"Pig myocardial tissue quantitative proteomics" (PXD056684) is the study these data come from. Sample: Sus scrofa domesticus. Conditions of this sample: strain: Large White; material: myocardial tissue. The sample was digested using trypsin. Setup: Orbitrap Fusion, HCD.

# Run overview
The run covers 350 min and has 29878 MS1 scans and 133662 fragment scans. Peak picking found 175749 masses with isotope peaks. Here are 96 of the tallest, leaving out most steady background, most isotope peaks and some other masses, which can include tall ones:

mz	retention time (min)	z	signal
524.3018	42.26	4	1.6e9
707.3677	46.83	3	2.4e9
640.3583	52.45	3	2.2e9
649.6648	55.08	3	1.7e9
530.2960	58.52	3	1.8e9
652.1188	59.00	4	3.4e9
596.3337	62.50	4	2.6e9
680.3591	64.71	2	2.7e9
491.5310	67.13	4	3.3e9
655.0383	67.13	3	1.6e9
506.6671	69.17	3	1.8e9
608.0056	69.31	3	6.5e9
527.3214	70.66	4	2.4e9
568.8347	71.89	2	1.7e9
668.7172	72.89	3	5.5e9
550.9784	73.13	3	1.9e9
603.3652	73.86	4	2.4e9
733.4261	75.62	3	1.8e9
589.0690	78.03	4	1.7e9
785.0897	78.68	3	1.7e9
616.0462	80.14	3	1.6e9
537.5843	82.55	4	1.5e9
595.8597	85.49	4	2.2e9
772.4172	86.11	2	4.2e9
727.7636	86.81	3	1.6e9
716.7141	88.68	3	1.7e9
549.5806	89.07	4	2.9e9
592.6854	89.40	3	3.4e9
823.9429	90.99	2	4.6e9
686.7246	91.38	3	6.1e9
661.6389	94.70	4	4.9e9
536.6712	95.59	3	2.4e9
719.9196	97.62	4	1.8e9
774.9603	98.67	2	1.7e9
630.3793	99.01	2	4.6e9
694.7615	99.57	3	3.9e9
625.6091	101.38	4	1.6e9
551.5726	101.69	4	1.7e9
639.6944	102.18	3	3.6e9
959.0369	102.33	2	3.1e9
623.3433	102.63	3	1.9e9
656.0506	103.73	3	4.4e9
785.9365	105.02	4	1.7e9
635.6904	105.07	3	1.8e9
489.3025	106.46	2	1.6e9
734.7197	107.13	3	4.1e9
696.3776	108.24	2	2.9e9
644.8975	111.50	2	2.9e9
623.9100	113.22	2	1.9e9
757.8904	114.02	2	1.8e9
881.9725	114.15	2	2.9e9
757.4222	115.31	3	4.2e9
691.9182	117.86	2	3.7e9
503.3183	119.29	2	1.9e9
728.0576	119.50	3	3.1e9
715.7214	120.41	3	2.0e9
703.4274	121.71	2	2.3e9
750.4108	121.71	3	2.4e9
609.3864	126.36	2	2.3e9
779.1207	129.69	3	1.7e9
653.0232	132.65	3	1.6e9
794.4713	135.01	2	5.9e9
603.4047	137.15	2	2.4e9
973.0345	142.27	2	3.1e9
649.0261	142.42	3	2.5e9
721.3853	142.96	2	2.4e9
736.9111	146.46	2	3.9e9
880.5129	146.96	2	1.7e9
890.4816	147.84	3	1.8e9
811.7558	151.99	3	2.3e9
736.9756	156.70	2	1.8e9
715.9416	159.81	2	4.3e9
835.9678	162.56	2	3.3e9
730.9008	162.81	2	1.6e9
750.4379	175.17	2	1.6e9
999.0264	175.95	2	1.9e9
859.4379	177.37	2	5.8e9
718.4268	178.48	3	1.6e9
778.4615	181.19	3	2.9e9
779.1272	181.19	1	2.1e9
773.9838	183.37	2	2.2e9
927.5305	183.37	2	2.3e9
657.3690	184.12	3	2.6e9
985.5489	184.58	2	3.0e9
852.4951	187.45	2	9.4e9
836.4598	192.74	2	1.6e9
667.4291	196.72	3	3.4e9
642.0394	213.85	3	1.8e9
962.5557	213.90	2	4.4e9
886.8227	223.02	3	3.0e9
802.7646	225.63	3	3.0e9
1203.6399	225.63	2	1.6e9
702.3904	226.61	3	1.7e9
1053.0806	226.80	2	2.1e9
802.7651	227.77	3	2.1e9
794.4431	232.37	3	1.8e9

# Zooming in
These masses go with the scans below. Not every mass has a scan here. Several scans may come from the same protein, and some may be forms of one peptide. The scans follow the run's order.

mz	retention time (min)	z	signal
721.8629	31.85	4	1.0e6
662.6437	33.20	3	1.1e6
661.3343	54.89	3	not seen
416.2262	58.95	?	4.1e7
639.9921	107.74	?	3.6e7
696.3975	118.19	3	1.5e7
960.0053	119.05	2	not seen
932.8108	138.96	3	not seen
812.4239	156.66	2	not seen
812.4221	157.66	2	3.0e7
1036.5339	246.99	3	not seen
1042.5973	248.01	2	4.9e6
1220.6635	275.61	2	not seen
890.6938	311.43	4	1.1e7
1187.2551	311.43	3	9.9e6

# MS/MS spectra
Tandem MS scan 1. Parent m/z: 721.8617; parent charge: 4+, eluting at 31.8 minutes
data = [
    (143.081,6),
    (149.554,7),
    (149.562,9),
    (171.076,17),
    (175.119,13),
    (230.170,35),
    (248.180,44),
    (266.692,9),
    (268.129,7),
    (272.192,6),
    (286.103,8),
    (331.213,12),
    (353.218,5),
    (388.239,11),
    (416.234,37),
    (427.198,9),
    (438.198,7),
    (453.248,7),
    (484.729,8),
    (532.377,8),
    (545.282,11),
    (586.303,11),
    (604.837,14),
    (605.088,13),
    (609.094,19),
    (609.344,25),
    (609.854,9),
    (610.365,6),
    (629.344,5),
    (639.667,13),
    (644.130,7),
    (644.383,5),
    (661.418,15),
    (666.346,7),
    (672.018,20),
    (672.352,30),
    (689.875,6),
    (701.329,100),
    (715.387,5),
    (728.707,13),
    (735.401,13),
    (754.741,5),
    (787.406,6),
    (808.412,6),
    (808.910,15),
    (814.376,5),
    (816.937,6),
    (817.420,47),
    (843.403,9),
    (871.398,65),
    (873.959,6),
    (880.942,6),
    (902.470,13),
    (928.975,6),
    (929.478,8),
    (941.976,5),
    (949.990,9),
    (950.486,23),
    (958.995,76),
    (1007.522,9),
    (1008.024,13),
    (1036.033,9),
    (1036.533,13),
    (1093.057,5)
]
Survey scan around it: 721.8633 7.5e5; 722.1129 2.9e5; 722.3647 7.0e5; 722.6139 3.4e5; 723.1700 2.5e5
Peak annotations: y1 175.12, y2 532.38, y2(2+) 266.69, y3 661.42, y3(2+) 331.21, y5(2+) 453.25, y12(2+) 817.42, y12(3+) 545.28, y13(2+) 873.96, y14(2+) 902.47, y15(2+) 959.00, y15(3+) 639.67, y16(2+) 1007.52, y16(3+) 672.02, y17(2+) 1036.03, y18(3+) 728.71, b2 416.23, b4 586.30, b5 701.33, b6 814.38, b7 871.40, y8-H2O(2+) 629.34, y12-H2O(2+) 808.41, y12-NH3(2+) 808.91, y15-H2O(2+) 949.99, y15-NH3(2+) 950.49, a2 388.24, a7 843.40, int. P(+15.99)G-CO 143.08, int. P(+15.99)G 171.08, int. P(+15.99)GP 268.13, int. P(+15.99)GD 286.10, int. P(+15.99)GPP(+15.99)G 438.20, cleaved tag 230.17, y16(3+) isotope 672.35, y16(2+) isotope 1008.02, y17(2+) isotope 1036.53
First choice: (+229.16)-GEP(+15.99)GDP(+15.99)GPP(+15.99)GLP(+15.99)GTSVRDEDEK(+229.16)R (0.75)
From: Collagen type IV alpha 2 chain (COL4A2, A0A8D0V5T4), if the peptide is right

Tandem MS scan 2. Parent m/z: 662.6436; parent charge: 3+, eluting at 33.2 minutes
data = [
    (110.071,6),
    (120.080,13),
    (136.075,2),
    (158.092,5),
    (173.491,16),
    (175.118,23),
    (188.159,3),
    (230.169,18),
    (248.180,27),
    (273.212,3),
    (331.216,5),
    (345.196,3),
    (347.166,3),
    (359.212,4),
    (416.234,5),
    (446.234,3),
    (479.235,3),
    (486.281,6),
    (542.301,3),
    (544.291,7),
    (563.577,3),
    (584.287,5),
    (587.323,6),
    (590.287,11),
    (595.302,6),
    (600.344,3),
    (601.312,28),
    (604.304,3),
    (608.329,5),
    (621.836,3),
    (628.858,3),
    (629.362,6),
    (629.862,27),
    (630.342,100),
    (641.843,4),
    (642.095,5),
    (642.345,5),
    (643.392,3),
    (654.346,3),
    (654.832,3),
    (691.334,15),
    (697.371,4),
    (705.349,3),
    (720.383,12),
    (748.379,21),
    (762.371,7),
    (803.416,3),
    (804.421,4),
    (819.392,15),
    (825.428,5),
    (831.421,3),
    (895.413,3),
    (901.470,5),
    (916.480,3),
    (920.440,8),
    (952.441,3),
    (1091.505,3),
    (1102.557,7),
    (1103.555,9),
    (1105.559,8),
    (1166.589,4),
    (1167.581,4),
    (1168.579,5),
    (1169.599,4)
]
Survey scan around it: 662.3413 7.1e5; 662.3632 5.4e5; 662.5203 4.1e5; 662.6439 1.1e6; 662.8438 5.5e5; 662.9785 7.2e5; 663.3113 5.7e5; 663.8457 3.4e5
Peak annotations: y1 175.12, y3 347.17, y4 446.23, y6 590.29, y7 691.33, y8 762.37, y9 819.39, y10 920.44, y12 1091.51, b2 416.23, b3 544.29, b4 601.31, b5 748.38, b6 895.41, b7 952.44, y1-NH3 158.09, b4-NH3 584.29, b6-CH4SO 831.42, a5 720.38, imm F 120.08, cleaved tag 230.17
First choice: (+229.16)-GEQGFM(+15.99)GNTGATGSVGDR (0.99)
From: Collagen type IV alpha 2 chain (COL4A2, A0A8D0V5T4)

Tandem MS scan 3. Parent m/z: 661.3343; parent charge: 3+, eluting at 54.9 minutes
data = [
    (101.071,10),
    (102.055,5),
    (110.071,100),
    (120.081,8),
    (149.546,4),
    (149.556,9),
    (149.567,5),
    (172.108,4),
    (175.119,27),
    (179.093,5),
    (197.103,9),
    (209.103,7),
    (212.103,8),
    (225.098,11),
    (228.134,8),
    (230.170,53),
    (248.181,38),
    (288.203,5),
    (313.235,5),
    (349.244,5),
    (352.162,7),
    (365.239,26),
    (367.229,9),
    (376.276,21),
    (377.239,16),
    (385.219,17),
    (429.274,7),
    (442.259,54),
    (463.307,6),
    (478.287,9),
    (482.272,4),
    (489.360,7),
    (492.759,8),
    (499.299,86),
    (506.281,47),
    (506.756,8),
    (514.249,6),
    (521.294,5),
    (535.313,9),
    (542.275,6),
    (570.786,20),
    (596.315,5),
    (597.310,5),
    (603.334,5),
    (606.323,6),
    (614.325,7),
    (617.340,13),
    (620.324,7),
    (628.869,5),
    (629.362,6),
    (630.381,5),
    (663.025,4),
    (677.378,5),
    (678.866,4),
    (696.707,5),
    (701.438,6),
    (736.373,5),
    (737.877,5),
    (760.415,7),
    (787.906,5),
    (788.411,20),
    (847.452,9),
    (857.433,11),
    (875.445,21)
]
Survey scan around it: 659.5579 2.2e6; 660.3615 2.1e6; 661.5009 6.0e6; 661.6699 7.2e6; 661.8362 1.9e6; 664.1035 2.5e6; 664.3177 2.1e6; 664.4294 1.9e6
Peak annotations: none
First choice: no peptide assigned

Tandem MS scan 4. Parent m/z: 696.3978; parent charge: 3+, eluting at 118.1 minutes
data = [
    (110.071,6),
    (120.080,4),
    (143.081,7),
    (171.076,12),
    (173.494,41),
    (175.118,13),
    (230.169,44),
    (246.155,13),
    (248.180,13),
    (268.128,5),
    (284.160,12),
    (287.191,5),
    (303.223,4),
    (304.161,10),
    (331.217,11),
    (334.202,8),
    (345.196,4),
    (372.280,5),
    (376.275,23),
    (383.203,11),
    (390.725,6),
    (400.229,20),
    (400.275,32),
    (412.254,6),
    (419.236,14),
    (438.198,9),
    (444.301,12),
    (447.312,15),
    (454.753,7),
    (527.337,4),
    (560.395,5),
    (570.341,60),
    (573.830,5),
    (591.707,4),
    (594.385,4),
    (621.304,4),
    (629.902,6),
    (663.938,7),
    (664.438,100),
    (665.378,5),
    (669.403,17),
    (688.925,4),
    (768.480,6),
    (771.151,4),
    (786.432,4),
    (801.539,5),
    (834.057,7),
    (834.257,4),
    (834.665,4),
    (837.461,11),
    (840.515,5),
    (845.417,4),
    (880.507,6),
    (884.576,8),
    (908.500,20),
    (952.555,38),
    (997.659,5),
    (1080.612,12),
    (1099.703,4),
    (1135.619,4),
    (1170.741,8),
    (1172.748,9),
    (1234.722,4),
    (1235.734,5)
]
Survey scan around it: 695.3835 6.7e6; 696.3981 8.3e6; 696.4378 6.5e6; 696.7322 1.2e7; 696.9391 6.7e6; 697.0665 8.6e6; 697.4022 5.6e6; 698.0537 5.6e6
Peak annotations: y1 175.12, y3 400.23, y6 669.40, y9 952.56, y11 1080.61, b1 287.19, b2 400.28, b4 570.34, b7 837.46, b8 908.50, b11 1135.62, y3-NH3 383.20, a2 372.28, a8 880.51, int. P(+15.99)GP 268.13, int. LP(+15.99)G 284.16, int. P(+15.99)GPP(+15.99)G 438.20, cleaved tag 230.17
First choice: (+229.16)-GLP(+15.99)GPP(+15.99)GAVGAP(+15.99)GIVGIPQR (0.65)
From: Collagen type IV alpha 2 chain (COL4A2, A0A8D0V5T4), if the peptide is right

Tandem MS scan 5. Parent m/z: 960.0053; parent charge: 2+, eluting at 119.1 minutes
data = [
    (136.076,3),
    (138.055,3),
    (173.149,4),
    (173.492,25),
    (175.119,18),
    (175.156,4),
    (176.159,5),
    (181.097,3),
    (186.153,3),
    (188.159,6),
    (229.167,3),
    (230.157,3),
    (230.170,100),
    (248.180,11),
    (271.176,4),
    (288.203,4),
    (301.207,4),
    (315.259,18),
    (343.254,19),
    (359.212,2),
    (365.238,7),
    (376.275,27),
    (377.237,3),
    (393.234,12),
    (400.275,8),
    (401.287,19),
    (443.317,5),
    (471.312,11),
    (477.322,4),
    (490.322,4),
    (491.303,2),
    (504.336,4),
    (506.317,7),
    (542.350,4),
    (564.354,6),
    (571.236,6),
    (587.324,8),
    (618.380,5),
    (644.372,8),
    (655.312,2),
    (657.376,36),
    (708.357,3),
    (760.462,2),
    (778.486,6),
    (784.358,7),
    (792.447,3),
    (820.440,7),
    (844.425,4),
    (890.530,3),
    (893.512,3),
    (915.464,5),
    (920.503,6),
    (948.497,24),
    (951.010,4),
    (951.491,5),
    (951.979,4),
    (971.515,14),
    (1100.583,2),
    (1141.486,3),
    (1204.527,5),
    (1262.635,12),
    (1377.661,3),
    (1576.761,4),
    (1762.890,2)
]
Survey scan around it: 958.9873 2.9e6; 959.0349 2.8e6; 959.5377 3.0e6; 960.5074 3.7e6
Peak annotations: y1 175.12, y2 288.20, y3 401.29, y5 644.37, y8 971.52, y10 1262.64, y11 1377.66, y14 1576.76, b1 343.25, b2 400.28, b3 471.31, b4 542.35, b5 657.38, b6 820.44, b7 948.50, y2-NH3 271.18, a1 315.26, a3 443.32, a6 792.45, a7 920.50, parent-H2O(2+) 951.01, parent-NH3(2+) 951.49, int. PTEQD 571.24, imm Y 136.08, cleaved tag 230.17
First choice: (+229.16)-IGAADYQPTEQDILR (0.99)
From: Guanine nucleotide-binding protein G(o) subunit alpha (GNAO1, A0A287A9G3)

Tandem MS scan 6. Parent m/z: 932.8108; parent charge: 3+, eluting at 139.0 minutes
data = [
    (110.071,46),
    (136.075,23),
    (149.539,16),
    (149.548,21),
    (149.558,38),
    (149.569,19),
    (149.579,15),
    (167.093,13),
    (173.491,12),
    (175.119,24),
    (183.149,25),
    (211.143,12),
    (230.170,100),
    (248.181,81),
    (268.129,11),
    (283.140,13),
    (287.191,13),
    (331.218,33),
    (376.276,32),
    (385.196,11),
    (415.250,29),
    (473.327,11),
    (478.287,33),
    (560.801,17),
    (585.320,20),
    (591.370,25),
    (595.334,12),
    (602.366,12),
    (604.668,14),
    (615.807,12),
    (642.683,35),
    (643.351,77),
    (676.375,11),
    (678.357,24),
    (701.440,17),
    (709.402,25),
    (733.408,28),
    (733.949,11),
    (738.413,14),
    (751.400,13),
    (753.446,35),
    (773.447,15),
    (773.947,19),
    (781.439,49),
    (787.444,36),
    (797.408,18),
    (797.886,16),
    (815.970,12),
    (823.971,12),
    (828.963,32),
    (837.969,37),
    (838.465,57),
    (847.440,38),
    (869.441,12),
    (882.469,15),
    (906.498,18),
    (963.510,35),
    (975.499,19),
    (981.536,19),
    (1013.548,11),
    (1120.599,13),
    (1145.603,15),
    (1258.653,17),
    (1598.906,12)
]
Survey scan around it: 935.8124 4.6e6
Peak annotations: y1 175.12, y6 643.35, y8 847.44, y9 975.50, y11 1145.60, y12 1258.65, y13(2+) 678.36, b1 287.19, b2 415.25, b4 585.32, b6 781.44, b7 838.47, b10 1120.60, a6 753.45, int. P(+15.99)GP 268.13, int. GPQ 283.14, imm Y 136.08, cleaved tag 230.17
First choice: (+229.16)-GQP(+15.99)GPVGPQGYTGPP(+15.99)GLQGFP(+15.99)GLQGR (0.70)
From: Collagen type IV alpha 2 chain (COL4A2, A0A8D0V5T4), if the peptide is right

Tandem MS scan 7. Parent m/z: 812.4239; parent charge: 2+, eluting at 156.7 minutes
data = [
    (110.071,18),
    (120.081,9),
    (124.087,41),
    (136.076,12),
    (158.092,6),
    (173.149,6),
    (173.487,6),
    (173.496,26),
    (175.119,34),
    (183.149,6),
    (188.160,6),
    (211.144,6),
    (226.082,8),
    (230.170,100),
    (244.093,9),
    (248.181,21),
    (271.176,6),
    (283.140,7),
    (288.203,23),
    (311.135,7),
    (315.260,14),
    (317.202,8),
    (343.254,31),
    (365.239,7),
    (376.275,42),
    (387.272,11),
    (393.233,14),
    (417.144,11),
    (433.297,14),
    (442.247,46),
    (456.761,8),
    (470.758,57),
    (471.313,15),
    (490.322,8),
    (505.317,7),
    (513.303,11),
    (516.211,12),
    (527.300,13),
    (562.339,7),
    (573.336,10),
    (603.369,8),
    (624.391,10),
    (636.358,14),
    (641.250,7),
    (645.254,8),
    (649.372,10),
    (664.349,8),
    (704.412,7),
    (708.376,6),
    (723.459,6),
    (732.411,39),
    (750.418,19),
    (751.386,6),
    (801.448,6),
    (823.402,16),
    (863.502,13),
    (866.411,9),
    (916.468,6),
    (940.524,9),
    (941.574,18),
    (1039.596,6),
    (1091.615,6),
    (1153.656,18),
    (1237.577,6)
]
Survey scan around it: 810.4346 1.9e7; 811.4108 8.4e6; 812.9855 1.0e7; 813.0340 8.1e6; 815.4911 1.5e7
Peak annotations: y1 175.12, y2 288.20, y3 387.27, y5 573.34, y7 801.45, y8 916.47, b1 317.20, b4 708.38, b5 823.40, b9 1237.58, y1-NH3 158.09, y2-NH3 271.18, imm Y 136.08, cleaved tag 230.17
First choice: (+229.16)-SIYDDIDADVLR (0.99)
From: ATP synthase subunit gamma (ATP5C1, A0A0B8RW24)

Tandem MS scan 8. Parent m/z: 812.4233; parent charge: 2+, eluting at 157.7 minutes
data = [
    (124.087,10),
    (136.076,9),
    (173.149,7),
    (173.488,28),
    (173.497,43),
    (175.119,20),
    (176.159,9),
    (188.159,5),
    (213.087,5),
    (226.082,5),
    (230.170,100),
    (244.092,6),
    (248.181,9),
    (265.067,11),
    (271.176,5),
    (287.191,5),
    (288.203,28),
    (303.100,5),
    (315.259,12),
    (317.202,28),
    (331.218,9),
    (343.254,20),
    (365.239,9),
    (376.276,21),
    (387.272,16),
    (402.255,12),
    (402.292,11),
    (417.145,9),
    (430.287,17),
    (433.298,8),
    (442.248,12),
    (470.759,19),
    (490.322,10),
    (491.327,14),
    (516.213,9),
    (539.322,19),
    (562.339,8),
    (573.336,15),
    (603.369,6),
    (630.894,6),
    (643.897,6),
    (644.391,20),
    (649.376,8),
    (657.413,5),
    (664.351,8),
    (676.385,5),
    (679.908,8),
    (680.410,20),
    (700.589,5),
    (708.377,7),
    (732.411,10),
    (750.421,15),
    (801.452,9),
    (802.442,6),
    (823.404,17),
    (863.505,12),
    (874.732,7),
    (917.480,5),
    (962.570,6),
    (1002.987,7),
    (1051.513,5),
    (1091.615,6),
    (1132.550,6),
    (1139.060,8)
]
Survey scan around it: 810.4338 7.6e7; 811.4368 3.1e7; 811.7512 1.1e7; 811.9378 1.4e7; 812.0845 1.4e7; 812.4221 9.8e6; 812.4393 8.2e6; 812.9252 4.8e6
The same precursor as scan 7. Recurring here: that scan's b1, b4, b5, y1, y2, y3, y5 and y7.
Peak annotations: y1 175.12, y2 288.20, y3 387.27, y5 573.34, y7 801.45, b1 317.20, b2 430.29, b4 708.38, b5 823.40, b7 1051.51, y2-NH3 271.18, a2 402.29, imm Y 136.08, cleaved tag 230.17
First choice: (+229.16)-SIYDDIDADVLR (0.99)
From: ATP synthase subunit gamma (ATP5C1, A0A0B8RW24)

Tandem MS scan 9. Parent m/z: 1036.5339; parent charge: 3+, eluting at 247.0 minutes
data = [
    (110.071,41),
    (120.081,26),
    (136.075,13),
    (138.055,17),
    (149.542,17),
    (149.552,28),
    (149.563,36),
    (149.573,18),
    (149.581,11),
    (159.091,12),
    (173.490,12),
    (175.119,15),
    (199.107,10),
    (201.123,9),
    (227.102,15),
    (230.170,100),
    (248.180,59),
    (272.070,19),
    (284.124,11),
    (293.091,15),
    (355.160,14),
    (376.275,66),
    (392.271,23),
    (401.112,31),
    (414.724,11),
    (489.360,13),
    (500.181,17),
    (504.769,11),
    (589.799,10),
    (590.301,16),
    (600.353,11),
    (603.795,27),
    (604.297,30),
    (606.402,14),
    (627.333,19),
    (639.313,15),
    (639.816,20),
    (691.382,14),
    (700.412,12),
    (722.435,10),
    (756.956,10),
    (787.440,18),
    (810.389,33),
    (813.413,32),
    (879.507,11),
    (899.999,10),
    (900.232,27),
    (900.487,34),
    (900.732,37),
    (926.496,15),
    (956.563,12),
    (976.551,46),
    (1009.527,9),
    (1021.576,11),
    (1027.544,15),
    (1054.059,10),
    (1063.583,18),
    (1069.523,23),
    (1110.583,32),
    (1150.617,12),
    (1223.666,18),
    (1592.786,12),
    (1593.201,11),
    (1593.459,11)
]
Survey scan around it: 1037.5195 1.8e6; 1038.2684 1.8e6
Peak annotations: none
First choice: none found

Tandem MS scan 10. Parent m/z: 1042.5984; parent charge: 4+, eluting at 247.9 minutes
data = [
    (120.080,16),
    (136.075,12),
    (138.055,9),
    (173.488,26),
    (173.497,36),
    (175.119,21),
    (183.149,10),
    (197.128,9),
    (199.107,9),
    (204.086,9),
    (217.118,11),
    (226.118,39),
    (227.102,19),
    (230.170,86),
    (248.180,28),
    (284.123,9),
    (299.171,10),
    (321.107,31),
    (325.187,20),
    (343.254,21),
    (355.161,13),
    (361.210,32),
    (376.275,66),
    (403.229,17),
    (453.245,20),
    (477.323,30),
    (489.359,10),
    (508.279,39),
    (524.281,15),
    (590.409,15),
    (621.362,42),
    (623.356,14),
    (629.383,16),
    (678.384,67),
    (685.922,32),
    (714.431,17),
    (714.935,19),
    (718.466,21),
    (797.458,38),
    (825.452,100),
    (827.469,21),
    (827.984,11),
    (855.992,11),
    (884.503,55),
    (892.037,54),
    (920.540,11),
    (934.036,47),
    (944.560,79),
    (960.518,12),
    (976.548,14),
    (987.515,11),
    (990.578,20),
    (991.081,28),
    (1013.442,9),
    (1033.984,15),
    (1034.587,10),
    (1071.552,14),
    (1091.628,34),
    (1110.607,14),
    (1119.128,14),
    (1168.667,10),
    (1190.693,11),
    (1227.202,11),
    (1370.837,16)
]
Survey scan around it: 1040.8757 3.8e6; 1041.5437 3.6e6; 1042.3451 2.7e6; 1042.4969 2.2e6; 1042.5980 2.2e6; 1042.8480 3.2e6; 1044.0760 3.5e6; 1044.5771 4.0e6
Peak annotations: y1 376.28, y2 477.32, y3 590.41, y5 718.47, y7 944.56, y8 1091.63, y9 1190.69, b1 343.25, b7(2+) 629.38, b8 1370.84, b8(2+) 685.92, b9(2+) 714.43, b12(2+) 855.99, b13(2+) 884.50, b14(2+) 934.04, b15(2+) 990.58, b20(2+) 1227.20, b18-H2O(2+) 1119.13, b19-H2O(2+) 1168.67, int. GPE 284.12, int. VQA 299.17, int. VPQ 325.19, int. PEGA 355.16, int. PQVQ 453.25, int. PQVQA 524.28, imm F 120.08, cleaved tag 230.17, b9(2+) isotope 714.94, b15(2+) isotope 991.08
First choice: (+229.16)-IK(+229.16)QDSNLIGPEGGVLSSTVVPQVQAVFPEGALTK(+229.16) selected as M+1 (0.98)
From: Ankyrin-2 (A0A8D0N9J0)

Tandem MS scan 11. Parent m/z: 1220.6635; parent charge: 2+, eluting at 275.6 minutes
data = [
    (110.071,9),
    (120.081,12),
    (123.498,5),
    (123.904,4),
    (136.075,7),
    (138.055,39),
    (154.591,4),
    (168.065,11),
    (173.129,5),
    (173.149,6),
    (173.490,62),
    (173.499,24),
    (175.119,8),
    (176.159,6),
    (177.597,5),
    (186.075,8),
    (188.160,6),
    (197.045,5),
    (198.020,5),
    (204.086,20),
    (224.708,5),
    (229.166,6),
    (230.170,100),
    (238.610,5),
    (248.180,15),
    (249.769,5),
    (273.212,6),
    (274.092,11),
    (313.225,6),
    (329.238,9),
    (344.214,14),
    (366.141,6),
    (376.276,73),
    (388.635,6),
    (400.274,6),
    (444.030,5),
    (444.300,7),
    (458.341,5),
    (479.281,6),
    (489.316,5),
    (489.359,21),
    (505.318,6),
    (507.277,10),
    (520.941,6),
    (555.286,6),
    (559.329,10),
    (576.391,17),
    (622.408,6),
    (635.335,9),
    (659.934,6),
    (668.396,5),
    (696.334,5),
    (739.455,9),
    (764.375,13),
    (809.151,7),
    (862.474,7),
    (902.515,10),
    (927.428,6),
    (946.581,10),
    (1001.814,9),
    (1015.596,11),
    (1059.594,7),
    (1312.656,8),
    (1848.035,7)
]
Peak annotations: y1 376.28, y2 489.36, y3 576.39, y4 739.46, y5 902.52, y6 1015.60, b1 344.21, b2 507.28, b3 635.34, b4 764.38, b5 927.43, a2 479.28, imm Y 136.08, cleaved tag 230.17
First choice: (+229.16)-NYQEYSLANIIYYSLK(+229.16) (0.99)
From: ATP synthase subunit gamma (ATP5C1, A0A0B8RW24)

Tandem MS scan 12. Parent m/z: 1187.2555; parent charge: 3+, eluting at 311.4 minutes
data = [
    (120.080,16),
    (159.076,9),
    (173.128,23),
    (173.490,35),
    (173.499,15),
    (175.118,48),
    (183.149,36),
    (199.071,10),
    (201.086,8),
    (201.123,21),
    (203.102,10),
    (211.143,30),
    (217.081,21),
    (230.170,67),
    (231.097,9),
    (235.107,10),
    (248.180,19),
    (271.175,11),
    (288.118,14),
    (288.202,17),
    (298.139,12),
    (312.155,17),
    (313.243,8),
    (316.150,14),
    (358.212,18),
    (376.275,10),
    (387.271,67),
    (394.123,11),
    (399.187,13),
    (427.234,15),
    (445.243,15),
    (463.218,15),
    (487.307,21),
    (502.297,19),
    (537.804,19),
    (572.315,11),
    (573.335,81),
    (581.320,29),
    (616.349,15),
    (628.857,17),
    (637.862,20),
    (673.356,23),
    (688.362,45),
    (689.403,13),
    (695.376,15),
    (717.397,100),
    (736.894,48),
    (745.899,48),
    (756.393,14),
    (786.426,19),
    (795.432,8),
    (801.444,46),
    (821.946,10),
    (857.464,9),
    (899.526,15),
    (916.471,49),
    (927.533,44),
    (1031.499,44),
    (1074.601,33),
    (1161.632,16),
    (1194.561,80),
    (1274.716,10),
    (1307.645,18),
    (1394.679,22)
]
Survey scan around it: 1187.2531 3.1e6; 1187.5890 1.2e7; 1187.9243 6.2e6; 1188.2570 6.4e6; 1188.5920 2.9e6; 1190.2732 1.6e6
Compared with scan 7, the neutral mass is about 1935.91 Da heavier. Shared peaks include scan 7's y1, y2, y3, y5, y7 and y8.
Peak annotations: y1 175.12, y2 288.20, y3 387.27, y4 502.30, y5 573.34, y6 688.36, y7 801.44, y8 916.47, y9 1031.50, y10 1194.56, y11 1307.65, y12 1394.68, b2 231.10, b4 717.40, b6 927.53, b7 1074.60, b7(2+) 537.80, b8 1161.63, b8(2+) 581.32, b9 1274.72, b9(2+) 637.86, b10(2+) 695.38, b11(2+) 745.90, b12(2+) 795.43, y2-NH3 271.18, b8-H2O(2+) 572.32, b9-H2O(2+) 628.86, b11-H2O(2+) 736.89, b12-H2O(2+) 786.43, b13-H2O(2+) 821.95, a2 203.10, a4 689.40, int. AS 159.08, int. SL-CO 173.13, int. PI-CO 183.15, int. DT-H2O 199.07, int. AE 201.09, int. SL 201.12, int. PI 211.14, int. DT 217.08, int. FS 235.11, int. SAE 288.12, int. SLD-H2O 298.14, int. SLD 316.15, int. PIF 358.21, int. YDD 394.12, int. PIFS 445.24, int. FSLD 463.22, int. EK(+229.16) 487.31, int. EEK(+229.16) 616.35, int. PIFSLD 673.36, imm F 120.08, cleaved tag 230.17
First choice: TEEK(+229.16)PIFSLDTVASAESMSIYDDIDADVLR (0.99)
From: ATP synthase subunit gamma (ATP5C1, A0A0B8RW24)

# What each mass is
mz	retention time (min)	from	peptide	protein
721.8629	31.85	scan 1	(+229.16)-GEP(+15.99)GDP(+15.99)GPP(+15.99)GLP(+15.99)GTSVRDEDEK(+229.16)R (uncertain)	COL4A2, if the peptide is right
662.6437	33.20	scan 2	(+229.16)-GEQGFM(+15.99)GNTGATGSVGDR	COL4A2
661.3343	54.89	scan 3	not assigned	-
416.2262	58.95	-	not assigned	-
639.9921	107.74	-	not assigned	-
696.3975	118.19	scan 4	(+229.16)-GLP(+15.99)GPP(+15.99)GAVGAP(+15.99)GIVGIPQR (uncertain)	COL4A2, if the peptide is right
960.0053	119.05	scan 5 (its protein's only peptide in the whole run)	(+229.16)-IGAADYQPTEQDILR	GNAO1 (rests on one peptide)
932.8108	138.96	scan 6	(+229.16)-GQP(+15.99)GPVGPQGYTGPP(+15.99)GLQGFP(+15.99)GLQGR (uncertain)	COL4A2, if the peptide is right
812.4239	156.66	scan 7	(+229.16)-SIYDDIDADVLR	ATP5C1
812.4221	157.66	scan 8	(+229.16)-SIYDDIDADVLR	ATP5C1
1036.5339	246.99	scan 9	not assigned	-
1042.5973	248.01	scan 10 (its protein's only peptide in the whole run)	(+229.16)-IK(+229.16)QDSNLIGPEGGVLSSTVVPQVQAVFPEGALTK(+229.16) selected as M+1	Ankyrin-2 (A0A8D0N9J0) (rests on one peptide)
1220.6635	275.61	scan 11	(+229.16)-NYQEYSLANIIYYSLK(+229.16)	ATP5C1
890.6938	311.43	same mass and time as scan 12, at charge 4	TEEK(+229.16)PIFSLDTVASAESMSIYDDIDADVLR	ATP5C1
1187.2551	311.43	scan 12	TEEK(+229.16)PIFSLDTVASAESMSIYDDIDADVLR	ATP5C1

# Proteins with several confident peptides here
- Scans 7, 8, 11 and 12: 3 peptides of ATP synthase subunit gamma (ATP5C1, A0A0B8RW24). These scans cover residues 198-243 of its 298 residues.